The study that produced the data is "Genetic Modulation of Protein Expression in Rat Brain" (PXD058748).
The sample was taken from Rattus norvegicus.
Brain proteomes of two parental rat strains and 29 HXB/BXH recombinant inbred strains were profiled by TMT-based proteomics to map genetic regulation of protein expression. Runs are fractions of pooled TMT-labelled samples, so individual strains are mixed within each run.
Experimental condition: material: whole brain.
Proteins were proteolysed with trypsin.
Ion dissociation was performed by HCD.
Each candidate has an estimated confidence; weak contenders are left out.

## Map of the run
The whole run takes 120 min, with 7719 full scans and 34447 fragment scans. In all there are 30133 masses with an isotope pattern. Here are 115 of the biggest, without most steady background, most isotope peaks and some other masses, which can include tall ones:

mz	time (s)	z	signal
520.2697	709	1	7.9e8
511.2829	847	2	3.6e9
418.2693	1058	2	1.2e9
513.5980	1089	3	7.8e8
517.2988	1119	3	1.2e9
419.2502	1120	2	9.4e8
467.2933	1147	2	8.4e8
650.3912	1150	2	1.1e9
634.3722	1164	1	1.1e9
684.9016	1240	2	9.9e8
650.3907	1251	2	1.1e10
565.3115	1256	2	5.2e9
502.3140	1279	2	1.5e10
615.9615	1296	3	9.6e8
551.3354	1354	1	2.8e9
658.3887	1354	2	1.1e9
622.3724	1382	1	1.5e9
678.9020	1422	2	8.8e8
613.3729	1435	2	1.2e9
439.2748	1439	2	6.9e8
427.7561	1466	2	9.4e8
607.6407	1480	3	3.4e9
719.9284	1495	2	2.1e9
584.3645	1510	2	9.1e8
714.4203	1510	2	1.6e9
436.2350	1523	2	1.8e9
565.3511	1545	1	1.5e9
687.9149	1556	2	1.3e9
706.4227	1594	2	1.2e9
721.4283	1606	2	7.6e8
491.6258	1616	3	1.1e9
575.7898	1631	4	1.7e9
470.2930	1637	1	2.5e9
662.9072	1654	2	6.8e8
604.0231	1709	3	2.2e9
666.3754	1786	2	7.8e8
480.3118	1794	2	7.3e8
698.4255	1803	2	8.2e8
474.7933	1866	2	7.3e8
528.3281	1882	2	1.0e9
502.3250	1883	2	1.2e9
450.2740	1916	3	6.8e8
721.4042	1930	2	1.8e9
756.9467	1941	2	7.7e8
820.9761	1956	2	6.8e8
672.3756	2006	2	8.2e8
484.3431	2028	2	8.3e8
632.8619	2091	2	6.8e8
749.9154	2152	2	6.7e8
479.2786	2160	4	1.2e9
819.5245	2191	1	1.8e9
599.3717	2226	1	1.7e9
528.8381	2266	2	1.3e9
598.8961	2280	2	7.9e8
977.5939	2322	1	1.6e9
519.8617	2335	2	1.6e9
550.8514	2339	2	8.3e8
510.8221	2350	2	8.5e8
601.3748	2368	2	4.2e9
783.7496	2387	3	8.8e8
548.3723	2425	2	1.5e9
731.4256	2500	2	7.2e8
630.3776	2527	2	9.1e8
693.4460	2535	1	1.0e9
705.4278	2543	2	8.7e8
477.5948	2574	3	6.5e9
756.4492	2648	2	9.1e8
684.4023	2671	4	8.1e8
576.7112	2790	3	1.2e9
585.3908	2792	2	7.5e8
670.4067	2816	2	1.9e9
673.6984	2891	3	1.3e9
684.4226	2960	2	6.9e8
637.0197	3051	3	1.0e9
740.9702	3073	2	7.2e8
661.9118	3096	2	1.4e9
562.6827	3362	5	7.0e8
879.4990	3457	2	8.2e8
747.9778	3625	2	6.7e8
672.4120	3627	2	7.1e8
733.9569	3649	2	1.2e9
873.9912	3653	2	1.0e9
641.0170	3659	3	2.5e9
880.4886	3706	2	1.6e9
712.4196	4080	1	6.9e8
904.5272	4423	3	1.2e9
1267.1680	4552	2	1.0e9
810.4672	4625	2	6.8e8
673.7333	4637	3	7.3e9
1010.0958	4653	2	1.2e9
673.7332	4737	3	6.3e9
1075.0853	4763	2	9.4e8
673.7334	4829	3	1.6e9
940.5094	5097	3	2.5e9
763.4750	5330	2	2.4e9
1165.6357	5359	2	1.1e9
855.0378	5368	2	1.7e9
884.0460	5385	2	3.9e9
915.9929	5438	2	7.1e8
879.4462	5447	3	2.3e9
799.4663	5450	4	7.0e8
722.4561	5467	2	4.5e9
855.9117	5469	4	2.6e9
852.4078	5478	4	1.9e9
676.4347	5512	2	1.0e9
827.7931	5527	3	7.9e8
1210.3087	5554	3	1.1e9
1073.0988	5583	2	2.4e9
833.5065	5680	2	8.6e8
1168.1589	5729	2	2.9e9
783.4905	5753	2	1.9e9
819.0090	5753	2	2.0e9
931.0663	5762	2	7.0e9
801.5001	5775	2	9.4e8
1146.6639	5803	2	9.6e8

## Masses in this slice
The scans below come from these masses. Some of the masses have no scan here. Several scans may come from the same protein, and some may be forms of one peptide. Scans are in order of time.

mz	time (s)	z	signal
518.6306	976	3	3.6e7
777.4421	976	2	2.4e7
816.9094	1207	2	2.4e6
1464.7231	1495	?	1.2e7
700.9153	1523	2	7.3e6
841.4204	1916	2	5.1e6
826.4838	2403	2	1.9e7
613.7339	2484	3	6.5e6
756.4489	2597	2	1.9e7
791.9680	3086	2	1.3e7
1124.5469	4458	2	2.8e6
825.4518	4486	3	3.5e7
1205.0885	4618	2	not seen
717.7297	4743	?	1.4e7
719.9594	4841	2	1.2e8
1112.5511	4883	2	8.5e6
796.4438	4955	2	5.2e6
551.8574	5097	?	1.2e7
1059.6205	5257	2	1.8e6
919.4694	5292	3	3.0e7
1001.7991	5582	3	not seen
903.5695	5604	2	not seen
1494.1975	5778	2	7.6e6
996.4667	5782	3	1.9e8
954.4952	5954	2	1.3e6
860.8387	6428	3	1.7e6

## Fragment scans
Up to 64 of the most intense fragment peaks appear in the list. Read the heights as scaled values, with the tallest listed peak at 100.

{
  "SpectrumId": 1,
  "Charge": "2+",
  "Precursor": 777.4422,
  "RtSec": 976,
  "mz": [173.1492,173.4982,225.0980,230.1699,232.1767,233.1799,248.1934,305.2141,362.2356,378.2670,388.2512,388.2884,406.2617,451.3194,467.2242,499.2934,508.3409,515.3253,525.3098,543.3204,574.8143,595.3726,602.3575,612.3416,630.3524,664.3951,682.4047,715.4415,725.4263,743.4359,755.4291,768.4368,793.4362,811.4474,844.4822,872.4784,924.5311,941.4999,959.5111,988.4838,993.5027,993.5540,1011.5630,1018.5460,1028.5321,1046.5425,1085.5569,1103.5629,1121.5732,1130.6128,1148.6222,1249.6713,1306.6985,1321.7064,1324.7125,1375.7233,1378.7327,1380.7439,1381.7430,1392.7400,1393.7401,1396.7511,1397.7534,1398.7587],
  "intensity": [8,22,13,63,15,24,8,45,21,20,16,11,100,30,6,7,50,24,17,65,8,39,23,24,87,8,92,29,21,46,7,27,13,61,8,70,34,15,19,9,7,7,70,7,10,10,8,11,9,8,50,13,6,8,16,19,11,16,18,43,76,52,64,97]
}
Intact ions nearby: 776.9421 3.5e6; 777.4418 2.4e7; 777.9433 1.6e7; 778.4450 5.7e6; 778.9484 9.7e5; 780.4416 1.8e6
Ion assignments:
451.3194 → y1 +K[TMTpro]
508.3409 → y2 +G
595.3726 → y3 +S
682.4047 → y4 +S
811.4474 → y5 +E
924.5311 → y6 +I
1011.5630 → y7 +S
1148.6222 → y8 +H
574.8143 → y8(2+)
406.2617 → b1 +[TMTpro]-T
543.3204 → b2 +H
630.3524 → b3 +S
743.4359 → b4 +I
872.4784 → b5 +E
959.5111 → b6 +S
1046.5425 → b7 +S
1103.5629 → b8 +G
664.3951 → y4-H2O
793.4362 → y5-H2O
993.5540 → y7-H2O
1130.6128 → y8-H2O
525.3098 → b2-H2O
612.3416 → b3-H2O
725.4263 → b4-H2O
941.4999 → b6-H2O
1028.5321 → b7-H2O
1085.5569 → b8-H2O
378.2670 → a1
515.3253 → a2
602.3575 → a3
715.4415 → a4
844.4822 → a5
1018.5460 → a7
768.4368 → precursor-H2O(2+)
225.0980 → int(HS)
467.2242 → int(HSIE)
305.2141 → intact tag
Sequence: [TMTpro]-THSIESSGK[TMTpro]
Probability correct: 99%
Source protein: mitogen-activated protein kinase kinase (Map2k4, A0ABK0L269)

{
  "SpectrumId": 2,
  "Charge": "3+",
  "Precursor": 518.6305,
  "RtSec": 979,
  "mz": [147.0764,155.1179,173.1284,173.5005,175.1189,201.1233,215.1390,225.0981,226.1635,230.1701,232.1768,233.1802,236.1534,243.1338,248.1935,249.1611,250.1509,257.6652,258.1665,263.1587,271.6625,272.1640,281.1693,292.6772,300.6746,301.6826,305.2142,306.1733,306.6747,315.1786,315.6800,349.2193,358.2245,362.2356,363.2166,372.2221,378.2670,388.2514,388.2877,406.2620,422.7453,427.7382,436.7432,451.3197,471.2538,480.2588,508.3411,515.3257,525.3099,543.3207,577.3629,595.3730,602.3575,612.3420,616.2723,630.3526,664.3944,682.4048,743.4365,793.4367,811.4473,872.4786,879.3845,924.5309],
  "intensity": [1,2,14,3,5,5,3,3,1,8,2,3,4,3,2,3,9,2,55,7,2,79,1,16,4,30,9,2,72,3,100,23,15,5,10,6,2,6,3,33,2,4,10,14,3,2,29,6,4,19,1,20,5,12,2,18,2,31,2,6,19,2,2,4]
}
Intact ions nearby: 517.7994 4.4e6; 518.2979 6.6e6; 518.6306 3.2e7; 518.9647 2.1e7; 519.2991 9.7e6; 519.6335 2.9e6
The same neutral mass as scan 1, in a different charge state and at about the same time. Shared peaks include that scan's b4, b5, y1, y2, y3, y4, y5 and y6.
Ion assignments:
451.3197 → y1 +K[TMTpro]
226.1635 → y1(2+)
508.3411 → y2 +G
595.3730 → y3 +S
682.4048 → y4 +S
811.4473 → y5 +E
924.5309 → y6 +I
406.2620 → b1 +[TMTpro]-T
543.3207 → b2 +H
272.1640 → b2(2+)
630.3526 → b3 +S
315.6800 → b3(2+)
743.4365 → b4 +I
372.2221 → b4(2+)
872.4786 → b5 +E
436.7432 → b5(2+)
480.2588 → b6(2+) +S
577.3629 → y3-H2O
664.3944 → y4-H2O
793.4367 → y5-H2O
525.3099 → b2-H2O
263.1587 → b2-H2O(2+)
612.3420 → b3-H2O
306.6747 → b3-H2O(2+)
363.2166 → b4-H2O(2+)
427.7382 → b5-H2O(2+)
471.2538 → b6-H2O(2+)
378.2670 → a1
515.3257 → a2
602.3575 → a3
173.1284 → int(SI-CO)
201.1233 → int(SI)
215.1390 → int(IE-CO)
225.0981 → int(HS)
243.1338 → int(IE)
305.2142 → intact tag
Sequence: [TMTpro]-THSIESSGK[TMTpro]
Probability correct: 99%
Source protein: mitogen-activated protein kinase kinase (Map2k4, A0ABK0L269)

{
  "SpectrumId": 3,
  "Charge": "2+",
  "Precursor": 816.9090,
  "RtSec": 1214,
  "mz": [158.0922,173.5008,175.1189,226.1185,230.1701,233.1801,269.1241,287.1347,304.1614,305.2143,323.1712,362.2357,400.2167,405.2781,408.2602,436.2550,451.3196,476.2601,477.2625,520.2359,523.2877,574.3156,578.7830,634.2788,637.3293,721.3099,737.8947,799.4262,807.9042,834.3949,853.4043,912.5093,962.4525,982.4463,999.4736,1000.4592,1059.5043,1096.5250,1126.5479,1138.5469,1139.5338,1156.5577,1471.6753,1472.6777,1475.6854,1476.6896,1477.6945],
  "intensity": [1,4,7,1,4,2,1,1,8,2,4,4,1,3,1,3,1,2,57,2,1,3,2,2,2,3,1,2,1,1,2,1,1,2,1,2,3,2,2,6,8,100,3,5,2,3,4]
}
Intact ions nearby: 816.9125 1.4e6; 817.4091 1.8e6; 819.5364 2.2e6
Ion assignments:
175.1189 → y1 +R
304.1614 → y2 +E
520.2359 → y4 +SE
634.2788 → y5 +N
721.3099 → y6 +S
834.3949 → y7 +L
962.4525 → y8 +Q
1059.5043 → y9 +P
1156.5577 → y10 +P
578.7830 → y10(2+)
362.2357 → b1 +[TMTpro]-G
477.2625 → b2 +D
574.3156 → b3 +P
799.4262 → b5 +PQ
912.5093 → b6 +L
158.0922 → y1-NH3
287.1347 → y2-NH3
1138.5469 → y10-H2O
1139.5338 → y10-NH3
807.9042 → precursor-H2O(2+)
226.1185 → int(PQ)
323.1712 → int(PPQ)
436.2550 → int(PPQL)
523.2877 → int(PPQLS)
637.3293 → int(PPQLSN)
305.2143 → intact tag
Sequence: [TMTpro]-GDPPQLSNSEER
Probability correct: 99%
Source protein: mitogen-activated protein kinase kinase (Map2k4, A0ABK0L269)

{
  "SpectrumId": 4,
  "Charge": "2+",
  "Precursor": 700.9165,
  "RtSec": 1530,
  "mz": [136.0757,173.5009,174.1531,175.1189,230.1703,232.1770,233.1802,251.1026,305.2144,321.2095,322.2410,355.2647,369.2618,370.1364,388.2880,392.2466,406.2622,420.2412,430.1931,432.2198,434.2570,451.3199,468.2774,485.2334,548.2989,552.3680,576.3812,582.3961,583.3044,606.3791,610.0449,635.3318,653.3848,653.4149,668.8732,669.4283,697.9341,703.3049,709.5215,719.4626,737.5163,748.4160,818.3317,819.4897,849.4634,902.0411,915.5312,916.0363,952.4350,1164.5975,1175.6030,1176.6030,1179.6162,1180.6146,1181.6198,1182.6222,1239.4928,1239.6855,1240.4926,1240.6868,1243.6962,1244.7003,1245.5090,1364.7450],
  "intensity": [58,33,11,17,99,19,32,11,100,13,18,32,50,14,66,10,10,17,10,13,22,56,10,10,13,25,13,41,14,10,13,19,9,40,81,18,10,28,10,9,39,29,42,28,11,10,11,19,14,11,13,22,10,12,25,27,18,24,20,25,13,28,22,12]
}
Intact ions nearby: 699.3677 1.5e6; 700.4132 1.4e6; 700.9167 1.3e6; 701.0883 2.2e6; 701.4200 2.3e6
Ion assignments:
451.3199 → y1 +K[TMTpro]
552.3680 → y2 +T
653.4149 → y3 +T
434.2570 → b1 +[TMTpro]-E
548.2989 → b2 +N
635.3318 → b3 +S
748.4160 → b4 +I
849.4634 → b5 +T
406.2622 → a1
305.2144 → intact tag
Sequence: [TMTpro]-ENSITTK[TMTpro]
Probability correct: 75%
Next best: [TMTpro]-ENSLTTK[TMTpro] (prob. 15%)
I/L variants: identical fragment masses.
Source protein: Pre-mRNA-splicing factor SLU7 (Slu7, Q80ZG5)

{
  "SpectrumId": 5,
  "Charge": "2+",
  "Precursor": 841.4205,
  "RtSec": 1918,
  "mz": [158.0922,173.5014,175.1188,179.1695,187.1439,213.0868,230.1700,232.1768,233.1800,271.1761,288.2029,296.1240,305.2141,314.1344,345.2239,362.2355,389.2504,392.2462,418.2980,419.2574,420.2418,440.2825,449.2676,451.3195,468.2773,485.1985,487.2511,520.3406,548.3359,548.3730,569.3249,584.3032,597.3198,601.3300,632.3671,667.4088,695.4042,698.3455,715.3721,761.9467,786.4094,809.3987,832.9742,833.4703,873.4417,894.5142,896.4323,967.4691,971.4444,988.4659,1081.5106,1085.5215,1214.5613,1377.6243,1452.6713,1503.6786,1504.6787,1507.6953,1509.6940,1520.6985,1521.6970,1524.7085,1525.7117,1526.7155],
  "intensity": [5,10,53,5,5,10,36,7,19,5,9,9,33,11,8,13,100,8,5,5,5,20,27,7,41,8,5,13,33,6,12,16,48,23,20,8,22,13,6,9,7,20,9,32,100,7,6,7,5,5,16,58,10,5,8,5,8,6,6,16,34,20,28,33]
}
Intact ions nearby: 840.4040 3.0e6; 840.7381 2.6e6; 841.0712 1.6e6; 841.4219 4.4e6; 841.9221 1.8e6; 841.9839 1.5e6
Ion assignments:
175.1188 → y1 +R
288.2029 → y2 +L
389.2504 → y3 +T
601.3300 → y5 +PD
715.3721 → y6 +N
786.4094 → y7 +A
873.4417 → y8 +S
988.4659 → y9 +D
1085.5215 → y10 +P
1214.5613 → y11 +E
468.2773 → b1 +[TMTpro]-Y
597.3198 → b2 +E
809.3987 → b4 +PD
896.4323 → b5 +S
967.4691 → b6 +A
1081.5106 → b7 +N
158.0922 → y1-NH3
271.1761 → y2-NH3
487.2511 → y4-NH3
584.3032 → y5-NH3
698.3455 → y6-NH3
971.4444 → y9-NH3
440.2825 → a1
569.3249 → a2
213.0868 → int(PD)
296.1240 → int(PDT-H2O)
314.1344 → int(PDT)
485.1985 → int(PDSAN)
305.2141 → intact tag
Sequence: [TMTpro]-YEPDSANPDTLR
Probability correct: 99%
Source protein: tRNA (cytosine(34)-C(5))-methyltransferase (Nsun2, D4A3S8)

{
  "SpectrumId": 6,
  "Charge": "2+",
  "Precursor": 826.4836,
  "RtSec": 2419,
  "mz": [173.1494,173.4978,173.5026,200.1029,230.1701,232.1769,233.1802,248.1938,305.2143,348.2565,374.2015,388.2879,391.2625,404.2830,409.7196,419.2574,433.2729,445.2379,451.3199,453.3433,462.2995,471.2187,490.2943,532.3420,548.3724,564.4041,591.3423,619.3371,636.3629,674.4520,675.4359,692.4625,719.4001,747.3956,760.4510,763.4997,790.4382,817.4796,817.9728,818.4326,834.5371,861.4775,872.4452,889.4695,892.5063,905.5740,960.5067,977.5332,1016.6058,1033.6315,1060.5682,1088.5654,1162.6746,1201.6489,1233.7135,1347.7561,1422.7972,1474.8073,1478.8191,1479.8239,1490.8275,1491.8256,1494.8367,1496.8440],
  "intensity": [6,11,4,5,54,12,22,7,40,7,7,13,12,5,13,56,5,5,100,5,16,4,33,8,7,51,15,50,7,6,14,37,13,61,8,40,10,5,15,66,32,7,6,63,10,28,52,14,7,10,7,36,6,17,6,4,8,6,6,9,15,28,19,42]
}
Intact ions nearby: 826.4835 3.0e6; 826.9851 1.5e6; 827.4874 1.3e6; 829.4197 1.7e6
Ion assignments:
451.3199 → y1 +K[TMTpro]
564.4041 → y2 +L
692.4625 → y3 +Q
763.4997 → y4 +A
834.5371 → y5 +A
905.5740 → y6 +A
1033.6315 → y7 +Q
1162.6746 → y8 +E
1233.7135 → y9 +A
419.2574 → b1 +[TMTpro]-N
490.2943 → b2 +A
619.3371 → b3 +E
747.3956 → b4 +Q
818.4326 → b5 +A
889.4695 → b6 +A
960.5067 → b7 +A
1088.5654 → b8 +Q
1201.6489 → b9 +L
674.4520 → y3-H2O
675.4359 → y3-NH3
1016.6058 → y7-NH3
872.4452 → b6-NH3
391.2625 → a1
462.2995 → a2
591.3423 → a3
719.4001 → a4
790.4382 → a5
861.4775 → a6
1060.5682 → a8
817.4796 → precursor-H2O(2+)
817.9728 → precursor-NH3(2+)
200.1029 → int(QA)
305.2143 → intact tag
Sequence: [TMTpro]-NAEQAAAQLK[TMTpro]
Probability correct: 99%
Source protein: Kinectin 1 (Ktn1, A0A8I6A4W2)

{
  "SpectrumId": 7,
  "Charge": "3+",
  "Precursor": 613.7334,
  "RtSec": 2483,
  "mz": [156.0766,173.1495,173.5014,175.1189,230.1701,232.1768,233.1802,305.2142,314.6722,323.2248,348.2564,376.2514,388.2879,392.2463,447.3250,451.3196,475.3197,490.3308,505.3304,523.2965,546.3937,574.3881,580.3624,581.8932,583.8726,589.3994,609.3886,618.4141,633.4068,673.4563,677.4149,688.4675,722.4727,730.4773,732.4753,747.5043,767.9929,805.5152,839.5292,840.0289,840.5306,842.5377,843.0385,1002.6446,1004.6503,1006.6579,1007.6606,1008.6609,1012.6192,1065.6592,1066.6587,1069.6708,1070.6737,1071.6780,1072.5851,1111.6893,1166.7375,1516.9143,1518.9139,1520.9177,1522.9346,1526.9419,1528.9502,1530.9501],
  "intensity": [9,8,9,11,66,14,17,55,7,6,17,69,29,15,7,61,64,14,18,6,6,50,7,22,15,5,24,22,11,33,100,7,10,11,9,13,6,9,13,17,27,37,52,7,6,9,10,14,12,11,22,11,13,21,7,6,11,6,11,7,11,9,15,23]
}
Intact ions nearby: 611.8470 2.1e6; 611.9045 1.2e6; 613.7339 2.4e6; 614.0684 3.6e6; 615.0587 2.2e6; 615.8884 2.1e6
Ion assignments:
451.3196 → y1 +K[TMTpro]
580.3624 → y2 +E
677.4149 → y3 +P
1166.7375 → y5 +GK[TMTpro]
583.8726 → y5(2+)
633.4068 → y6(2+) +V
732.4753 → y8(2+) +VV
376.2514 → b1 +[TMTpro]-A
475.3197 → b2 +V
574.3881 → b3 +V
673.4563 → b4 +V
730.4773 → b5 +G
581.8932 → b6(2+) +K[TMTpro]
348.2564 → a1
447.3250 → a2
546.3937 → a3
589.3994 → int(VGK[TMTpro])
688.4675 → int(VVGK[TMTpro])
305.2142 → intact tag
Sequence: [TMTpro]-AVVVGK[TMTpro]PEK[TMTpro]
Probability correct: 99%
Source protein: Haloacid dehalogenase-like hydrolase domain-containing protein 2 (Hdhd2, Q6AYR6)

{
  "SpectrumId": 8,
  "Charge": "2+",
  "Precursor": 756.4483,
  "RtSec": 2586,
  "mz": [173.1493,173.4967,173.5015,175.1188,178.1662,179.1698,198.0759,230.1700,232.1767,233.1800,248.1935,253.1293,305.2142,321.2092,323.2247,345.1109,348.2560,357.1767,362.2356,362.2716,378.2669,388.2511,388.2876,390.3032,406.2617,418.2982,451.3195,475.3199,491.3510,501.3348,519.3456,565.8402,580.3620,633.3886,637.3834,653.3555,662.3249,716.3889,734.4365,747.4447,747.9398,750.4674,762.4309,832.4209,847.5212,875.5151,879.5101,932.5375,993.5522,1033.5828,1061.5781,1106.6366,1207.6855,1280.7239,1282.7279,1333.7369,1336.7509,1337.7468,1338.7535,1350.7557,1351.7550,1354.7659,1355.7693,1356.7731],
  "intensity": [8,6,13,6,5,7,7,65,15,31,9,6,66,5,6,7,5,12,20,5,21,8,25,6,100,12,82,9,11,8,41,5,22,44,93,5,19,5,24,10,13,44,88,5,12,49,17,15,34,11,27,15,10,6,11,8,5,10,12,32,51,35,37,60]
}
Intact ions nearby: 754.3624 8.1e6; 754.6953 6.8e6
Ion assignments:
451.3195 → y1 +K[TMTpro]
580.3620 → y2 +E
637.3834 → y3 +G
750.4674 → y4 +L
879.5101 → y5 +E
993.5522 → y6 +N
1106.6366 → y7 +I
406.2617 → b1 +[TMTpro]-T
519.3456 → b2 +I
633.3886 → b3 +N
762.4309 → b4 +E
875.5151 → b5 +L
932.5375 → b6 +G
1061.5781 → b7 +E
501.3348 → b2-H2O
378.2669 → a1
491.3510 → a2
734.4365 → a4
847.5212 → a5
1033.5828 → a7
747.4447 → precursor-H2O(2+)
747.9398 → precursor-NH3(2+)
357.1767 → int(INE)
305.2142 → intact tag
Sequence: [TMTpro]-TINELGEK[TMTpro]
Probability correct: 99%
Source protein: Dihydrolipoyllysine-residue succinyltransferase component of 2-oxoglutarate dehydrogenase complex, mitochondrial (Dlst, Q01205)

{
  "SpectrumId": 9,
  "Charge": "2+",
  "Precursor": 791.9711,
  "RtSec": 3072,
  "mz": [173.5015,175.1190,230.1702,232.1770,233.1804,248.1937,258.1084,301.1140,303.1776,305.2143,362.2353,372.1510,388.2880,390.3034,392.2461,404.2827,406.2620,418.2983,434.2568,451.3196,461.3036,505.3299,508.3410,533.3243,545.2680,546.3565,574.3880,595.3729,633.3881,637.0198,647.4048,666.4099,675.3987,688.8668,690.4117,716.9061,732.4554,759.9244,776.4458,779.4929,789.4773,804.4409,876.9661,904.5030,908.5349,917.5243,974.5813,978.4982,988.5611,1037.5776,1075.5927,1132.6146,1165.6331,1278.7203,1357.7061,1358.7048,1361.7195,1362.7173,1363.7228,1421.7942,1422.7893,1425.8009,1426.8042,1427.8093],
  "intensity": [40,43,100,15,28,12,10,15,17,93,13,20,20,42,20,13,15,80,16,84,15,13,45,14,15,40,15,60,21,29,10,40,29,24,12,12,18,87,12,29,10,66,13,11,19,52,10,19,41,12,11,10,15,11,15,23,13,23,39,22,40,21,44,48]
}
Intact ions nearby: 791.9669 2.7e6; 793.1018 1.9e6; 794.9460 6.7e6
Ion assignments:
451.3196 → y1 +K[TMTpro]
508.3410 → y2 +G
595.3729 → y3 +S
666.4099 → y4 +A
779.4929 → y5 +L
908.5349 → y6 +E
1037.5776 → y7 +E
1165.6331 → y8 +Q
418.2983 → b1 +[TMTpro]-L
546.3565 → b2 +Q
675.3987 → b3 +E
804.4409 → b4 +E
917.5243 → b5 +L
988.5611 → b6 +A
1075.5927 → b7 +S
1132.6146 → b8 +G
390.3034 → a1
647.4048 → a3
776.4458 → a4
305.2143 → intact tag
Sequence: [TMTpro]-LQEELASGK[TMTpro]
Probability correct: 99%
Source protein: Pre-mRNA-splicing factor SLU7 (Slu7, Q80ZG5)

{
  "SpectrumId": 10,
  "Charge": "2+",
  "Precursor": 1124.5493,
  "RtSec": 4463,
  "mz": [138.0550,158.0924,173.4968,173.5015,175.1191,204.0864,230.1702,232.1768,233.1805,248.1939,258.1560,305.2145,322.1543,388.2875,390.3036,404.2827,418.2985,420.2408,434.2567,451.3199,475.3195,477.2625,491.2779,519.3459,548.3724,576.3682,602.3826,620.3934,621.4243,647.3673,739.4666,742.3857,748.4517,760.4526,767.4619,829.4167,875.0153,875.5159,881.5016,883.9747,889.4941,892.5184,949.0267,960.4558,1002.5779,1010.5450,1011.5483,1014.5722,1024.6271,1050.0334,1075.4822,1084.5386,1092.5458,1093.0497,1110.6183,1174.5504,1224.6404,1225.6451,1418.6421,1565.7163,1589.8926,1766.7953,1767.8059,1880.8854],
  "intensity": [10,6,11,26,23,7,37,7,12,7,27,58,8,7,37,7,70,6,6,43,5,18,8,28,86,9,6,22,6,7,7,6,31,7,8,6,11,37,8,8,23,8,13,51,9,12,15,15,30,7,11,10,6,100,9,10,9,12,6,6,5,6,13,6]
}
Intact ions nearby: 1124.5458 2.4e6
Ion assignments:
175.1191 → y1 +R
322.1543 → y2 +M[Oxidation]
418.2985 → b1 +[TMTpro]-L
519.3459 → b2 +T
620.3934 → b3 +T
767.4619 → b4 +F
881.5016 → b5 +N
1010.5450 → b6 +E
1224.6404 → b8 +VD
158.0924 → y1-NH3
258.1560 → y2-CH4SO
742.3857 → y6-CH4SO
829.4167 → y7-CH4SO
960.4558 → y8-CH4SO
1075.4822 → y9-CH4SO
1174.5504 → y10-CH4SO
1766.7953 → y15-CH4SO
602.3826 → b3-H2O
390.3036 → a1
739.4666 → a4
1092.5458 → precursor-CH4SO(2+)
305.2145 → intact tag
1011.5483 → b6 13C
1225.6451 → b8 13C
Sequence: [TMTpro]-LTTFNEVDMSNIQEM[Oxidation]R
Probability correct: 90%
Next best: [TMTpro]-LTTFNEVDM[Oxidation]SNIQEMR (prob. 10%)
Too few site-determining ions to place the modification firmly.
Source protein: Dihydrolipoyllysine-residue succinyltransferase component of 2-oxoglutarate dehydrogenase complex, mitochondrial (Dlst, Q01205)

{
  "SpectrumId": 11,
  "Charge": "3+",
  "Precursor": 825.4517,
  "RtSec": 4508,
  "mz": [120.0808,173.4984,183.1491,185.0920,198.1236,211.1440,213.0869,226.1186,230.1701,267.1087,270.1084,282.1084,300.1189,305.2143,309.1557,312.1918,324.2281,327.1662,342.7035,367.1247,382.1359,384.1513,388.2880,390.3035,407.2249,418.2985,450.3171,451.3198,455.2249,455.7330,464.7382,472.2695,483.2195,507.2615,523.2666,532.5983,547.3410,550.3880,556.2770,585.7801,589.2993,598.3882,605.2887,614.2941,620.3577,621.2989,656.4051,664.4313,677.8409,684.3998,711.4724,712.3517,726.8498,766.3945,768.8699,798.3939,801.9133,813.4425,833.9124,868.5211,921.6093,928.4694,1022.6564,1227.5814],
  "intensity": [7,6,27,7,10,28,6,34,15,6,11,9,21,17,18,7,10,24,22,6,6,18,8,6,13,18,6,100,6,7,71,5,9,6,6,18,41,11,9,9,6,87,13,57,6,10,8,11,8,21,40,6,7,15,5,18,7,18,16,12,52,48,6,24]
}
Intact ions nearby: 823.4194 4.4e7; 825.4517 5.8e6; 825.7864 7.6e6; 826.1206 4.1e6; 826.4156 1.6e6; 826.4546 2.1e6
Ion assignments:
451.3198 → y1 +K[TMTpro]
598.3882 → y2 +F
711.4724 → y3 +I
921.6093 → y5 +PL
1022.6564 → y6 +T
418.2985 → b1 +[TMTpro]-L
547.3410 → b2 +E
684.3998 → b3 +H
342.7035 → b3(2+)
813.4425 → b4 +E
407.2249 → b4(2+)
928.4694 → b5 +D
464.7382 → b5(2+)
1227.5814 → b8 +PSD
614.2941 → b8(2+)
726.8498 → b10(2+) +PQ
455.7330 → b5-H2O(2+)
605.2887 → b8-H2O(2+)
390.3035 → a1
656.4051 → a3
183.1491 → int(PL-CO)
185.0920 → int(PS)
198.1236 → int(PQ-CO)
211.1440 → int(PL)
213.0869 → int(DP)
226.1186 → int(PQ)
267.1087 → int(EH)
282.1084 → int(DPS-H2O)
300.1189 → int(DPS)
309.1557 → int(PQT-H2O)
312.1918 → int(TPL)
324.2281 → int(PLI)
327.1662 → int(PQT)
382.1359 → int(HED)
120.0808 → imm F
305.2143 → intact tag
Sequence: [TMTpro]-LEHEDPSDPQTPLIFK[TMTpro]
Probability correct: 99%
Source protein: Presequence protease, mitochondrial (Pitrm1, A0A0G2K6D5)

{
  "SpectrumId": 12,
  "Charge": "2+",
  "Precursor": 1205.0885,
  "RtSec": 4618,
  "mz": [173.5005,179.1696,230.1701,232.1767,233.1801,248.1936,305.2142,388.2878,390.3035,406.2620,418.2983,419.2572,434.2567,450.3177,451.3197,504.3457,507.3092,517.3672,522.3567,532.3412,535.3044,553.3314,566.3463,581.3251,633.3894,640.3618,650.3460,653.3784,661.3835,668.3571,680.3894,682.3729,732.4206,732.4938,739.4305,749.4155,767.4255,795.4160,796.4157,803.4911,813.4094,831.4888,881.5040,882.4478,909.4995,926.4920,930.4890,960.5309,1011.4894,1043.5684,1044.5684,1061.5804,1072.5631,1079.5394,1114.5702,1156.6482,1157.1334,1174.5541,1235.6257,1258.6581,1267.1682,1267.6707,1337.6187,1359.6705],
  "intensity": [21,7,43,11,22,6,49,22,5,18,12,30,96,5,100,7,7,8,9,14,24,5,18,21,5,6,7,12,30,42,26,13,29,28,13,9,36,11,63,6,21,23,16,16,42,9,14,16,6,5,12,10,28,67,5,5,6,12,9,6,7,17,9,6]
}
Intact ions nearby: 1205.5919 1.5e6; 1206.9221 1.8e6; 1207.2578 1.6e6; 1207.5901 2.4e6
Ion assignments:
451.3197 → y1 +K[TMTpro]
566.3463 → y2 +D
680.3894 → y3 +N
795.4160 → y4 +D
882.4478 → y5 +S
1011.4894 → y6 +E
1174.5541 → y7 +Y
1337.6187 → y8 +Y
434.2567 → b1 +[TMTpro]-E
535.3044 → b2 +T
682.3729 → b3 +F
796.4157 → b4 +N
909.4995 → b5 +L
1072.5631 → b6 +Y
1235.6257 → b7 +Y
406.2620 → a1
507.3092 → a2
881.5040 → a5
1044.5684 → a6
305.2142 → intact tag
Sequence: [TMTpro]-ETFNLYYYESDNDK[TMTpro]
Probability correct: 99%
Source protein: receptor protein-tyrosine kinase (Epha4, D3ZZK3)

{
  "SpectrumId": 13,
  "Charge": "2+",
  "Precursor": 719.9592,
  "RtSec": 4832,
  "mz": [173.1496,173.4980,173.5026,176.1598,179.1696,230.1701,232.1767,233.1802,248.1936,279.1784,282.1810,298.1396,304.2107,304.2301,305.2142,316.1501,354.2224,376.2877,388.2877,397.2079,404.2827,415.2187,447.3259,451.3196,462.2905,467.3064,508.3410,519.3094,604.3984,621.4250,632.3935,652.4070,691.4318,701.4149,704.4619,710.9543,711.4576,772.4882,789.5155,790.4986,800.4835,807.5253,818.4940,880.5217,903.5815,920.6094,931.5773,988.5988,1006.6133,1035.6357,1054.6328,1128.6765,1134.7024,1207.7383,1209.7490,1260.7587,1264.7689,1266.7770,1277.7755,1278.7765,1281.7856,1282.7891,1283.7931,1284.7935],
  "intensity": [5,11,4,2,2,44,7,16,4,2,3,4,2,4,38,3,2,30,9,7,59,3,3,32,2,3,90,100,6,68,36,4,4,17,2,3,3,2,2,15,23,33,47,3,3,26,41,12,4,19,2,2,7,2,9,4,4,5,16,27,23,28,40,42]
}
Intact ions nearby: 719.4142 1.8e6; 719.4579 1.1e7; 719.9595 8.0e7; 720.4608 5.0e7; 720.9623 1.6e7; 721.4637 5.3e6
Ion assignments:
451.3196 → y1 +K[TMTpro]
508.3410 → y2 +G
621.4250 → y3 +L
807.5253 → y5 +SV
920.6094 → y6 +L
1035.6357 → y7 +D
404.2827 → b1 +[TMTpro]-V
519.3094 → b2 +D
632.3935 → b3 +L
818.4940 → b5 +SV
931.5773 → b6 +L
988.5988 → b7 +G
789.5155 → y5-H2O
790.4986 → y5-NH3
903.5815 → y6-NH3
701.4149 → b4-H2O
800.4835 → b5-H2O
376.2877 → a1
604.3984 → a3
710.9543 → precursor-H2O(2+)
298.1396 → int(DLS-H2O)
316.1501 → int(DLS)
415.2187 → int(DLSV)
305.2142 → intact tag
711.4576 → precursor-H2O(2+) 13C
Sequence: [TMTpro]-VDLSVLGK[TMTpro]
Probability correct: 99%
Source protein: Phosphoglucomutase-1 (Pgm1, A0ABZ3NNE4)

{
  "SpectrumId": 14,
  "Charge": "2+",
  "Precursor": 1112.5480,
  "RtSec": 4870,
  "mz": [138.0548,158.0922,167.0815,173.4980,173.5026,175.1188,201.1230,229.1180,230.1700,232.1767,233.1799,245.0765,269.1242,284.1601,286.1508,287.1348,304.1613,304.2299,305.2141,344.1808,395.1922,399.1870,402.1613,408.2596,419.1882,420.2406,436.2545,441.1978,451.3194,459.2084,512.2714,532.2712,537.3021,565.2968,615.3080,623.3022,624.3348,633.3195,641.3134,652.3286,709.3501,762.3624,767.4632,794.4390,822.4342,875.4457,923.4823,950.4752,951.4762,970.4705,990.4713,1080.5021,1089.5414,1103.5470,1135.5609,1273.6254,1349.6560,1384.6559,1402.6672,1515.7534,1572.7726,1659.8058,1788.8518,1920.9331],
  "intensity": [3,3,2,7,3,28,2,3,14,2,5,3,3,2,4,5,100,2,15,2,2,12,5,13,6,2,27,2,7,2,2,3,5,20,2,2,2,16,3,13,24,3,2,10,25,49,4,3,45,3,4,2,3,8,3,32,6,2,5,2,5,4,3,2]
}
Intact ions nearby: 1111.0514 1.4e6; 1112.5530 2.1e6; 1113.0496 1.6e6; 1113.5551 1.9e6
Ion assignments:
175.1188 → y1 +R
304.1613 → y2 +E
419.1882 → y3 +D
532.2712 → y4 +L
633.3195 → y5 +T
762.3624 → y6 +E
875.4457 → y7 +L
990.4713 → y8 +D
1089.5414 → y9 +V
1273.6254 → y11 +PS
1402.6672 → y12 +E
1515.7534 → y13 +I
1572.7726 → y14 +G
1659.8058 → y15 +S
1788.8518 → y16 +E
436.2545 → b1 +[TMTpro]-M
565.2968 → b2 +E
652.3286 → b3 +S
709.3501 → b4 +G
822.4342 → b5 +I
951.4762 → b6 +E
1135.5609 → b8 +PS
1349.6560 → b10 +VD
1920.9331 → b15
158.0922 → y1-NH3
286.1508 → y2-H2O
287.1348 → y2-NH3
402.1613 → y3-NH3
615.3080 → y5-H2O
1384.6559 → y12-H2O
408.2596 → a1
537.3021 → a2
624.3348 → a3
794.4390 → a5
923.4823 → a6
1103.5470 → precursor-H2O(2+)
201.1230 → int(DL-CO)
229.1180 → int(DL)
245.0765 → int(DE)
284.1601 → int(PSV)
344.1808 → int(LET)
399.1870 → int(PSVD)
459.2084 → int(DLET)
512.2714 → int(PSVDL)
641.3134 → int(PSVDLE)
305.2141 → intact tag
Sequence: [TMTpro]-MESGIEPSVDLETLDER
Probability correct: 99%
Source protein: BWK-1 (Gid8, A0A8I6AEK9)

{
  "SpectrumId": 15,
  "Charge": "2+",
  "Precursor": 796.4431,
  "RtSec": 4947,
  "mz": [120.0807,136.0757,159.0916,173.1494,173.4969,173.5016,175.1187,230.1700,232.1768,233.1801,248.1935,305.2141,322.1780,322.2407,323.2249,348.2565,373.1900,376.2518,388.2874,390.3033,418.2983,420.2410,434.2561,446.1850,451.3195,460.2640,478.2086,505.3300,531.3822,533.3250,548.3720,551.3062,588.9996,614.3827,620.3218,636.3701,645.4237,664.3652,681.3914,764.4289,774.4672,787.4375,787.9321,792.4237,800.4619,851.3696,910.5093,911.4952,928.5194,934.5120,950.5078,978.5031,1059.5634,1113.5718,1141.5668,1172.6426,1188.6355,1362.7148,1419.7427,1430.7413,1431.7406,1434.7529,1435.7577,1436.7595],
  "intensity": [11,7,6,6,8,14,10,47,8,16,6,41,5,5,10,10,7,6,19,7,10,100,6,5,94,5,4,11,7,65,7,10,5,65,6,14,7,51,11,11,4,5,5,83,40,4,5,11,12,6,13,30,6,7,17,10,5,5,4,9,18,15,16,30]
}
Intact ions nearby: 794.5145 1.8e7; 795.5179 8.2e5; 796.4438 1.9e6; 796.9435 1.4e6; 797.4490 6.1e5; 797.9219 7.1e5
Ion assignments:
451.3195 → y1 +K[TMTpro]
614.3827 → y2 +Y
800.4619 → y3 +W
928.5194 → y4 +Q
1059.5634 → y5 +M
1172.6426 → y6 +L
420.2410 → b1 +[TMTpro]-D
533.3250 → b2 +L
664.3652 → b3 +M
792.4237 → b4 +Q
978.5031 → b5 +W
1141.5668 → b6 +Y
910.5093 → y4-H2O
911.4952 → y4-NH3
505.3300 → a2
636.3701 → a3
764.4289 → a4
950.5078 → a5
1113.5718 → a6
787.4375 → precursor-H2O(2+)
787.9321 → precursor-NH3(2+)
373.1900 → int(LMQ)
446.1850 → int(MQW)
478.2086 → int(QWY)
136.0757 → imm Y
159.0916 → imm W
305.2141 → intact tag
Sequence: [TMTpro]-DLMQWYK[TMTpro]
Probability correct: 99%
Source protein: Serine/threonine-protein phosphatase 5 (Ppp5c, P53042)

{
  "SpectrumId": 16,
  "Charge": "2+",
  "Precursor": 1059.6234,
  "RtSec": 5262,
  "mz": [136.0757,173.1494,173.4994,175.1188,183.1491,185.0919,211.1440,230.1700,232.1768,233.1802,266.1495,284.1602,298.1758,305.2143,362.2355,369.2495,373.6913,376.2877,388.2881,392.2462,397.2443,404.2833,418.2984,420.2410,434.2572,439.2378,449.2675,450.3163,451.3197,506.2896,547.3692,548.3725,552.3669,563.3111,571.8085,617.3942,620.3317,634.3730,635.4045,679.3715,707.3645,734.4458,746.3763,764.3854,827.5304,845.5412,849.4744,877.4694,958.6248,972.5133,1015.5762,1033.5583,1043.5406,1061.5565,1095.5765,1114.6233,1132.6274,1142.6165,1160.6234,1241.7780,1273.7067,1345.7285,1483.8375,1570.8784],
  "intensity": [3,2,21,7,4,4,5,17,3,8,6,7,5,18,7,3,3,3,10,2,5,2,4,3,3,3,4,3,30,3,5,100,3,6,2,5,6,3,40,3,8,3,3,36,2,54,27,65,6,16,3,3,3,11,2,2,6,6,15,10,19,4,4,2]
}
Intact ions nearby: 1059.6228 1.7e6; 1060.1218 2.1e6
Ion assignments:
451.3197 → y1 +K[TMTpro]
548.3725 → y2 +P
635.4045 → y3 +S
845.5412 → y5 +PL
958.6248 → y6 +L
1241.7780 → y9 +PSV
362.2355 → b1 +[TMTpro]-G
449.2675 → b2 +S
506.2896 → b3 +G
563.3111 → b4 +G
620.3317 → b5 +G
707.3645 → b6 +S
764.3854 → b7 +G
877.4694 → b8 +L
1061.5565 → b10 +PS
1160.6234 → b11 +V
1273.7067 → b12 +L
1483.8375 → b14 +PL
1570.8784 → b15 +S
617.3942 → y3-H2O
827.5304 → y5-H2O
746.3763 → b7-H2O
1043.5406 → b10-H2O
1142.6165 → b11-H2O
679.3715 → a6
849.4744 → a8
1033.5583 → a10
1132.6274 → a11
183.1491 → int(LP-CO)
185.0919 → int(PS)
211.1440 → int(LP)
266.1495 → int(PSV-H2O)
284.1602 → int(PSV)
298.1758 → int(LPS)
397.2443 → int(LPSV)
305.2143 → intact tag
Sequence: [TMTpro]-GSGGGSGLPSVLPLSPK[TMTpro]
Probability correct: 99%
Source protein: Potassium voltage-gated channel subfamily C member 3 (Kcnc3, A0ABK0LG30)

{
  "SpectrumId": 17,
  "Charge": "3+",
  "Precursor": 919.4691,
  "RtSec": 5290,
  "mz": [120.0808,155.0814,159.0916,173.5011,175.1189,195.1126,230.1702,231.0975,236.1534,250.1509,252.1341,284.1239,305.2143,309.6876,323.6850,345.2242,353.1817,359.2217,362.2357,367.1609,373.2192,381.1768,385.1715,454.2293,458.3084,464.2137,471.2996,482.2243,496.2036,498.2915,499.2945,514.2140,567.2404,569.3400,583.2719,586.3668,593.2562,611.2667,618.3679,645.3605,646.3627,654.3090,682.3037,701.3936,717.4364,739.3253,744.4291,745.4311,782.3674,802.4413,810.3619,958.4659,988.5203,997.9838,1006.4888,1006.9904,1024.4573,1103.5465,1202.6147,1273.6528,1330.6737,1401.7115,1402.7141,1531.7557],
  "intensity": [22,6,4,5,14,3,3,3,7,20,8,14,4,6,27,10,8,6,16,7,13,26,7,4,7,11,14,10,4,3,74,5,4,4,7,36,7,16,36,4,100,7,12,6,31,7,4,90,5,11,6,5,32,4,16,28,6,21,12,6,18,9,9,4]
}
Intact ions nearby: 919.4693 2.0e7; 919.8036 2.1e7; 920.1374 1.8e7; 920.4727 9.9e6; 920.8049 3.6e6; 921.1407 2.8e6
Ion assignments:
175.1189 → y1 +R
345.2242 → y3 +GL
458.3084 → y4 +L
586.3668 → y5 +Q
701.3936 → y6 +D
802.4413 → y7 +T
988.5203 → y8 +W
1103.5465 → y9 +D
1202.6147 → y10 +V
1273.6528 → y11 +A
1330.6737 → y12 +G
1401.7115 → y13 +A
1006.4888 → y19(2+)
362.2357 → b1 +[TMTpro]-G
499.2945 → b2 +H
250.1509 → b2(2+)
646.3627 → b3 +F
323.6850 → b3(2+)
745.4311 → b4 +V
373.2192 → b4(2+)
569.3400 → y5-NH3
997.9838 → y19-NH3(2+)
471.2996 → a2
618.3679 → a3
717.4364 → a4
155.0814 → int(PG)
195.1126 → int(PP)
231.0975 → int(ET)
252.1341 → int(PPG)
284.1239 → int(PGE)
381.1768 → int(PPGE)
385.1715 → int(PGET)
482.2243 → int(PPGET)
514.2140 → int(PGETE)
611.2667 → int(PPGETE)
120.0808 → imm F
159.0916 → imm W
305.2143 → intact tag
1006.9904 → y19(2+) 13C
1402.7141 → y13 13C
Sequence: [TMTpro]-GHFVPPGETEAGAVDWTDQLGLR
Probability correct: 99%
Source protein: Tankyrase 1 binding protein 1 (Tnks1bp1, D3ZF26)

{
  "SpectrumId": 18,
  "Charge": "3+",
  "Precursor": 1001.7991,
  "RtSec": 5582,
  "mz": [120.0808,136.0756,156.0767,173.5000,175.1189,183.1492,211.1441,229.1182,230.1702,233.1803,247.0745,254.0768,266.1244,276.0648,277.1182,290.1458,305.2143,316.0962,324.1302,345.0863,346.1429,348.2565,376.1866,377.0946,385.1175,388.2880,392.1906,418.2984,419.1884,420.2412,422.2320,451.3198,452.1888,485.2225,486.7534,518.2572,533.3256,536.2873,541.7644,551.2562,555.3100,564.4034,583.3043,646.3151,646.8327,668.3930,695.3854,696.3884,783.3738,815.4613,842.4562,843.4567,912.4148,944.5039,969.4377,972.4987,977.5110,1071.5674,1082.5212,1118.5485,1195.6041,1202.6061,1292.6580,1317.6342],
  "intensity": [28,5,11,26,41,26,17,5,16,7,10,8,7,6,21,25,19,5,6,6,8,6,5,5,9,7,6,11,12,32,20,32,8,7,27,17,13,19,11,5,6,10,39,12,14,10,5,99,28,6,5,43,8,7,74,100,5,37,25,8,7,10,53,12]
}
Ion assignments:
175.1189 → y1 +R
290.1458 → y2 +D
419.1884 → y3 +E
518.2572 → y4 +V
646.3151 → y5 +Q
783.3738 → y6 +H
392.1906 → y6(2+)
912.4148 → y7 +E
969.4377 → y8 +G
485.2225 → y8(2+)
1082.5212 → y9 +I
541.7644 → y9(2+)
1195.6041 → y10 +L
1292.6580 → y11 +P
646.8327 → y11(2+)
420.2412 → b1 +[TMTpro]-D
583.3043 → b2 +Y
696.3884 → b3 +I
843.4567 → b4 +F
972.4987 → b5 +E
1071.5674 → b6 +V
1202.6061 → b7 +M
1317.6342 → b8 +D
555.3100 → a2
668.3930 → a3
815.4613 → a4
944.5039 → a5
183.1492 → int(PL-CO)
211.1441 → int(PL)
229.1182 → int(EV)
247.0745 → int(MD)
266.1244 → int(HQ)
276.0648 → int(DC[Carbamidomethyl])
277.1182 → int(FE)
324.1302 → int(GEH)
346.1429 → int(VMD)
376.1866 → int(FEV)
452.1888 → int(GEHQ)
120.0808 → imm F
136.0756 → imm Y
305.2143 → intact tag
Sequence: [TMTpro]-DYIFEVMDC[Carbamidomethyl]SM[Oxidation]PLIGEHQVEDR
Probability correct: 99%
Source protein: Synapsin-2 (Syn2, Q63537)

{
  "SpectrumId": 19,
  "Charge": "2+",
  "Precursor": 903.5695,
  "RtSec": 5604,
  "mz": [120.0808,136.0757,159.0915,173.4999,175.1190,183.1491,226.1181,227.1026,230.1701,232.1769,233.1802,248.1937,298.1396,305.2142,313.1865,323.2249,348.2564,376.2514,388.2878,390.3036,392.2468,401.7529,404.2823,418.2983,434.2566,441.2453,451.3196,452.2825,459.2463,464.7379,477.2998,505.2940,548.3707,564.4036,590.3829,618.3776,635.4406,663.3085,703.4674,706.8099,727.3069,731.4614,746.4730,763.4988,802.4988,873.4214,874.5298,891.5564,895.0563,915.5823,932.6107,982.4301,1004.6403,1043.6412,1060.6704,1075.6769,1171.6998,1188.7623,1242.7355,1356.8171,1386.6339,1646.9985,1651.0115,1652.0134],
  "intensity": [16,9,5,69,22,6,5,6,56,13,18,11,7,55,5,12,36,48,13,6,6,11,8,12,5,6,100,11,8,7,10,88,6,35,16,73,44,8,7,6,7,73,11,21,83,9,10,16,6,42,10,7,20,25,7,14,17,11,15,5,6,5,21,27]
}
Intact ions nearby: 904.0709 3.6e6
Ion assignments:
451.3196 → y1 +K[TMTpro]
564.4036 → y2 +L
635.4406 → y3 +A
763.4988 → y4 +Q
891.5564 → y5 +Q
1004.6403 → y6 +L
1075.6769 → y7 +A
1188.7623 → y8 +L
376.2514 → b1 +[TMTpro]-A
505.2940 → b2 +E
618.3776 → b3 +I
731.4614 → b4 +L
802.4988 → b5 +A
915.5823 → b6 +L
1043.6412 → b7 +Q
1171.6998 → b8 +Q
1242.7355 → b9 +A
746.4730 → y4-NH3
874.5298 → y5-NH3
348.2564 → a1
477.2998 → a2
590.3829 → a3
703.4674 → a4
895.0563 → precursor-NH3(2+)
313.1865 → int(ALQ)
441.2453 → int(ALQQ)
305.2142 → intact tag
Sequence: [TMTpro]-AEILALQQALK[TMTpro]
Probability correct: 99%
Source protein: Citron rho-interacting kinase (Cit, E9PSL7)

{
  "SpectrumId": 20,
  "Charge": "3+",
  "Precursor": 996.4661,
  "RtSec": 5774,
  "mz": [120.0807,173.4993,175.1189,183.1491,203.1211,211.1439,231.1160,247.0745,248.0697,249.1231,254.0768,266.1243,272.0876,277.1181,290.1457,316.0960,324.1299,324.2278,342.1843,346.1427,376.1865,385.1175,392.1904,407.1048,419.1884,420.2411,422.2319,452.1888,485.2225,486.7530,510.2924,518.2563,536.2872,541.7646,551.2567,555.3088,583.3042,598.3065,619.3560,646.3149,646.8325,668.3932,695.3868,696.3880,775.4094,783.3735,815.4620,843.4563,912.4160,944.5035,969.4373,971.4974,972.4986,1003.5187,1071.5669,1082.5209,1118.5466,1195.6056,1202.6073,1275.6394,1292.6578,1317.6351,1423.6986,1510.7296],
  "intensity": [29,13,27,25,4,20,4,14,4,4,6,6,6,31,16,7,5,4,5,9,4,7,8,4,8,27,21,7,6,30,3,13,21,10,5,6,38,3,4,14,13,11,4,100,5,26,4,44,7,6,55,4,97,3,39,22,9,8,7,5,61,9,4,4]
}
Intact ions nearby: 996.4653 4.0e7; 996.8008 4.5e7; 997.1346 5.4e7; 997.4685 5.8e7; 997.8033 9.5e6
Compared with scan 18, the neutral mass is about 16.00 Da lighter. Shared peaks include that scan's y7, y8, y8(2+), y9, y9(2+), y10, y11 and y11(2+).
Ion assignments:
175.1189 → y1 +R
290.1457 → y2 +D
419.1884 → y3 +E
518.2563 → y4 +V
646.3149 → y5 +Q
783.3735 → y6 +H
392.1904 → y6(2+)
912.4160 → y7 +E
969.4373 → y8 +G
485.2225 → y8(2+)
1082.5209 → y9 +I
541.7646 → y9(2+)
1195.6056 → y10 +L
598.3065 → y10(2+)
1292.6578 → y11 +P
646.8325 → y11(2+)
1423.6986 → y12 +M
1510.7296 → y13 +S
420.2411 → b1 +[TMTpro]-D
583.3042 → b2 +Y
696.3880 → b3 +I
843.4563 → b4 +F
972.4986 → b5 +E
1071.5669 → b6 +V
1202.6073 → b7 +M
1317.6351 → b8 +D
1275.6394 → y11-NH3
555.3088 → a2
668.3932 → a3
815.4620 → a4
944.5035 → a5
183.1491 → int(PL-CO)
203.1211 → int(VM-CO)
211.1439 → int(PL)
231.1160 → int(VM)
247.0745 → int(MD)
248.0697 → int(C[Carbamidomethyl]S)
249.1231 → int(FE-CO)
266.1243 → int(HQ)
277.1181 → int(FE)
324.1299 → int(GEH)
324.2278 → int(PLI)
342.1843 → int(MPL)
346.1427 → int(VMD)
376.1865 → int(FEV)
407.1048 → int(MDC[Carbamidomethyl])
452.1888 → int(GEHQ)
510.2924 → int(PLIGE)
120.0807 → imm F
Sequence: [TMTpro]-DYIFEVMDC[Carbamidomethyl]SMPLIGEHQVEDR
Probability correct: 99%
Source protein: Synapsin-2 (Syn2, Q63537)

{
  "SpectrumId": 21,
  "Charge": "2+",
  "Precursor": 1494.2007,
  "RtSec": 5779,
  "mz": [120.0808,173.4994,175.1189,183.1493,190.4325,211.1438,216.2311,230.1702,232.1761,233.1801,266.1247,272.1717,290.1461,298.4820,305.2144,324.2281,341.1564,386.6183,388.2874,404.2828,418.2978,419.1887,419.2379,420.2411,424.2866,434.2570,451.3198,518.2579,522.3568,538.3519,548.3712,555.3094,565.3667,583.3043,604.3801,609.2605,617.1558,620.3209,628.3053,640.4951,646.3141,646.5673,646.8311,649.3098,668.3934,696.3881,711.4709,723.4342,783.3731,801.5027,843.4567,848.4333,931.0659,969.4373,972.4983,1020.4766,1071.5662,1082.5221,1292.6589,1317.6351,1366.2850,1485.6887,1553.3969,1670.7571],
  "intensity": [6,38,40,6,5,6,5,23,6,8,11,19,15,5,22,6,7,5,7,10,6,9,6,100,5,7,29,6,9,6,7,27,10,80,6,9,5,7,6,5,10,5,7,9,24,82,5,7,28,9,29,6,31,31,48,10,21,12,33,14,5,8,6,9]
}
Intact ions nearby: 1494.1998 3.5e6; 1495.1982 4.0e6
The same neutral mass as scan 20, at another charge and at about the same time. Shared peaks include that scan's y3, y4, y5, y6, y8, y9, y11 and y11(2+).
Ion assignments:
175.1189 → y1 +R
290.1461 → y2 +D
419.1887 → y3 +E
518.2579 → y4 +V
646.3141 → y5 +Q
783.3731 → y6 +H
969.4373 → y8 +GE
1082.5221 → y9 +I
1292.6589 → y11 +PL
646.8311 → y11(2+)
1670.7571 → y14 +C[Carbamidomethyl]SM
420.2411 → b1 +[TMTpro]-D
583.3043 → b2 +Y
696.3881 → b3 +I
843.4567 → b4 +F
972.4983 → b5 +E
1071.5662 → b6 +V
1317.6351 → b8 +MD
628.3053 → y5-H2O
555.3094 → a2
668.3934 → a3
1485.6887 → precursor-NH3(2+)
183.1493 → int(PL-CO)
211.1438 → int(PL)
266.1247 → int(HQ)
324.2281 → int(PLI)
120.0808 → imm F
305.2144 → intact tag
Sequence: [TMTpro]-DYIFEVMDC[Carbamidomethyl]SMPLIGEHQVEDR
Probability correct: 99%
Source protein: Synapsin-2 (Syn2, Q63537)

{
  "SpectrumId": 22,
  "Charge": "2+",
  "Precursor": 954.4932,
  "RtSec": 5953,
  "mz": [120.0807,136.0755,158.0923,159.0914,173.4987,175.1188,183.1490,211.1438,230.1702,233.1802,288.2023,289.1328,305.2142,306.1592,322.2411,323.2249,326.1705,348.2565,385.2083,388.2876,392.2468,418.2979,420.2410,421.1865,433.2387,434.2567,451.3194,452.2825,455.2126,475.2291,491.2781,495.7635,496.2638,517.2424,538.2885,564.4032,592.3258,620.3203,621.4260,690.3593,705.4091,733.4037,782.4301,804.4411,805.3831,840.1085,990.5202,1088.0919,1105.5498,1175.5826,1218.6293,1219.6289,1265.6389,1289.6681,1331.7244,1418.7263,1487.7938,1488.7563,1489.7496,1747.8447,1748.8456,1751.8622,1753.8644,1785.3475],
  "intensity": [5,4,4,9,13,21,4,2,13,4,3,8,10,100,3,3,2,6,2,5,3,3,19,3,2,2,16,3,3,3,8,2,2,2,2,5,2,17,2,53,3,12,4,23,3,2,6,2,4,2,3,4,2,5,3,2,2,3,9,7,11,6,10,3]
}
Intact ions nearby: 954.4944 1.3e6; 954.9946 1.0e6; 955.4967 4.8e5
Ion assignments:
175.1188 → y1 +R
306.1592 → y2 +M
421.1865 → y3 +D
690.3593 → y6 +GVL
805.3831 → y7 +D
1175.5826 → y10 +AWI
1488.7563 → y13 +AEL
420.2410 → b1 +[TMTpro]-D
491.2781 → b2 +A
620.3203 → b3 +E
733.4037 → b4 +L
804.4411 → b5 +A
990.5202 → b6 +W
1218.6293 → b8 +ID
1487.7938 → b11 +GVL
158.0923 → y1-NH3
289.1328 → y2-NH3
517.2424 → y4-NH3
392.2468 → a1
592.3258 → a3
705.4091 → a4
385.2083 → int(AELA)
159.0914 → imm W
305.2142 → intact tag
1219.6289 → b8 13C
Sequence: [TMTpro]-DAELAWIDGVLDMR
Probability correct: 99%
Source protein: Cleavage and polyadenylation specificity factor subunit 2 (Cpsf2, A0A0G2KA08)

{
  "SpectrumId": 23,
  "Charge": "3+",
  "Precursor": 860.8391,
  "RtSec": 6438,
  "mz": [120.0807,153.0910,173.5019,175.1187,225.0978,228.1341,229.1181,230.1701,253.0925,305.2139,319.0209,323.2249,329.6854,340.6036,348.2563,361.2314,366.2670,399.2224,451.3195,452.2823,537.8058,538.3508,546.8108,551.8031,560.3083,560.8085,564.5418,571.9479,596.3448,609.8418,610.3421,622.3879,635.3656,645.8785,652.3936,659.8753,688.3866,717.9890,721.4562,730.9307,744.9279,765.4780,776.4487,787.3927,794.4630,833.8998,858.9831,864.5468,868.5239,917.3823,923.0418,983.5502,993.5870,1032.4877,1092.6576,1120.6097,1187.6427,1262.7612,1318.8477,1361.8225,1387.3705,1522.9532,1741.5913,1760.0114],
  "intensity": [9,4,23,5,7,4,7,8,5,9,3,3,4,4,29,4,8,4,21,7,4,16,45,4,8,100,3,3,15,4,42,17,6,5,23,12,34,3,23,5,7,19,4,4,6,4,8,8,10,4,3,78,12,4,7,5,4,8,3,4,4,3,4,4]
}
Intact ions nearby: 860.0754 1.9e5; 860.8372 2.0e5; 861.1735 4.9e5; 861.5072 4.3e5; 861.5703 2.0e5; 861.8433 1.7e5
Ion assignments:
451.3195 → y1 +K[TMTpro]
538.3508 → y2 +S
652.3936 → y3 +N
765.4780 → y4 +I
864.5468 → y5 +V
993.5870 → y6 +E
1092.6576 → y7 +V
1262.7612 → y9 +GI
1361.8225 → y10 +V
452.2823 → b1 +[TMTpro]-F
622.3879 → b3 +GL
721.4562 → b4 +V
868.5239 → b5 +F
983.5502 → b6 +D
1120.6097 → b7 +H
560.8085 → b7(2+)
610.3421 → b8(2+) +V
659.8753 → b9(2+) +V
688.3866 → b10(2+) +G
744.9279 → b11(2+) +I
794.4630 → b12(2+) +V
858.9831 → b13(2+) +E
635.3656 → y3-NH3
551.8031 → b7-H2O(2+)
225.0978 → int(DH-CO)
228.1341 → int(IN)
229.1181 → int(VE)
253.0925 → int(DH)
399.2224 → int(GIVE)
120.0807 → imm F
305.2139 → intact tag
Sequence: [TMTpro]-FGLVFDHVVGIVEVINSK[TMTpro]
Probability correct: 99%
Source protein: Adenylyl cyclase-associated protein 2 (Cap2, P52481)

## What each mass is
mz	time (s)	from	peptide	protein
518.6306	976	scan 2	[TMTpro]-THSIESSGK[TMTpro]	Map2k4
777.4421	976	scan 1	[TMTpro]-THSIESSGK[TMTpro]	Map2k4
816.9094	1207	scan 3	[TMTpro]-GDPPQLSNSEER	Map2k4
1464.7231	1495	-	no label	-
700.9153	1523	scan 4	[TMTpro]-ENSITTK[TMTpro] (I or L uncertain)	Slu7
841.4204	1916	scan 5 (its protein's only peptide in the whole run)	[TMTpro]-YEPDSANPDTLR	Nsun2 (rests on one peptide)
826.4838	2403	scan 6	[TMTpro]-NAEQAAAQLK[TMTpro]	Ktn1
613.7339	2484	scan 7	[TMTpro]-AVVVGK[TMTpro]PEK[TMTpro]	Hdhd2
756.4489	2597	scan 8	[TMTpro]-TINELGEK[TMTpro]	Dlst
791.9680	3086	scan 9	[TMTpro]-LQEELASGK[TMTpro]	Slu7
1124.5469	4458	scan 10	[TMTpro]-LTTFNEVDMSNIQEM[Oxidation]R (site uncertain)	Dlst
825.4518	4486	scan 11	[TMTpro]-LEHEDPSDPQTPLIFK[TMTpro]	Pitrm1
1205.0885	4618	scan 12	[TMTpro]-ETFNLYYYESDNDK[TMTpro]	Epha4
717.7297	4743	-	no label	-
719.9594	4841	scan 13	[TMTpro]-VDLSVLGK[TMTpro]	Pgm1
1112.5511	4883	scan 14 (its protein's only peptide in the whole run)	[TMTpro]-MESGIEPSVDLETLDER	Gid8 (rests on one peptide)
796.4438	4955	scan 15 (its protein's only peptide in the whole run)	[TMTpro]-DLMQWYK[TMTpro]	Ppp5c (rests on one peptide)
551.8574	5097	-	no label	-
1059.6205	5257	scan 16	[TMTpro]-GSGGGSGLPSVLPLSPK[TMTpro]	Kcnc3
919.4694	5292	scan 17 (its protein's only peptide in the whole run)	[TMTpro]-GHFVPPGETEAGAVDWTDQLGLR	Tnks1bp1 (rests on one peptide)
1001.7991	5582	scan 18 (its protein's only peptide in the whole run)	[TMTpro]-DYIFEVMDC[Carbamidomethyl]SM[Oxidation]PLIGEHQVEDR	Syn2 (rests on one peptide)
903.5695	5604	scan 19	[TMTpro]-AEILALQQALK[TMTpro]	Cit
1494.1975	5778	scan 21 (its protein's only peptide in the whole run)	[TMTpro]-DYIFEVMDC[Carbamidomethyl]SMPLIGEHQVEDR	Syn2 (rests on one peptide)
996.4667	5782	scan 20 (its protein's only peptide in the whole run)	[TMTpro]-DYIFEVMDC[Carbamidomethyl]SMPLIGEHQVEDR	Syn2 (rests on one peptide)
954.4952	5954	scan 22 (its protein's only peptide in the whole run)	[TMTpro]-DAELAWIDGVLDMR	Cpsf2 (rests on one peptide)
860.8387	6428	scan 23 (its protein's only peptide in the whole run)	[TMTpro]-FGLVFDHVVGIVEVINSK[TMTpro]	Cap2 (rests on one peptide)

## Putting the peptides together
- Scans 1, 2 and 3: 2 peptides of mitogen-activated protein kinase kinase (Map2k4, A0ABK0L269). These scans cover residues 114-122 and 359-370 of its 435 residues.
- Scans 4 and 9: 2 peptides of Pre-mRNA-splicing factor SLU7 (Slu7, Q80ZG5). These scans cover residues 108-114 and 200-208 of its 586 residues.
- Scans 8 and 10: 2 peptides of Dihydrolipoyllysine-residue succinyltransferase component of 2-oxoglutarate dehydrogenase complex, mitochondrial (Dlst, Q01205). These scans cover residues 249-264 and 347-354 of its 454 residues.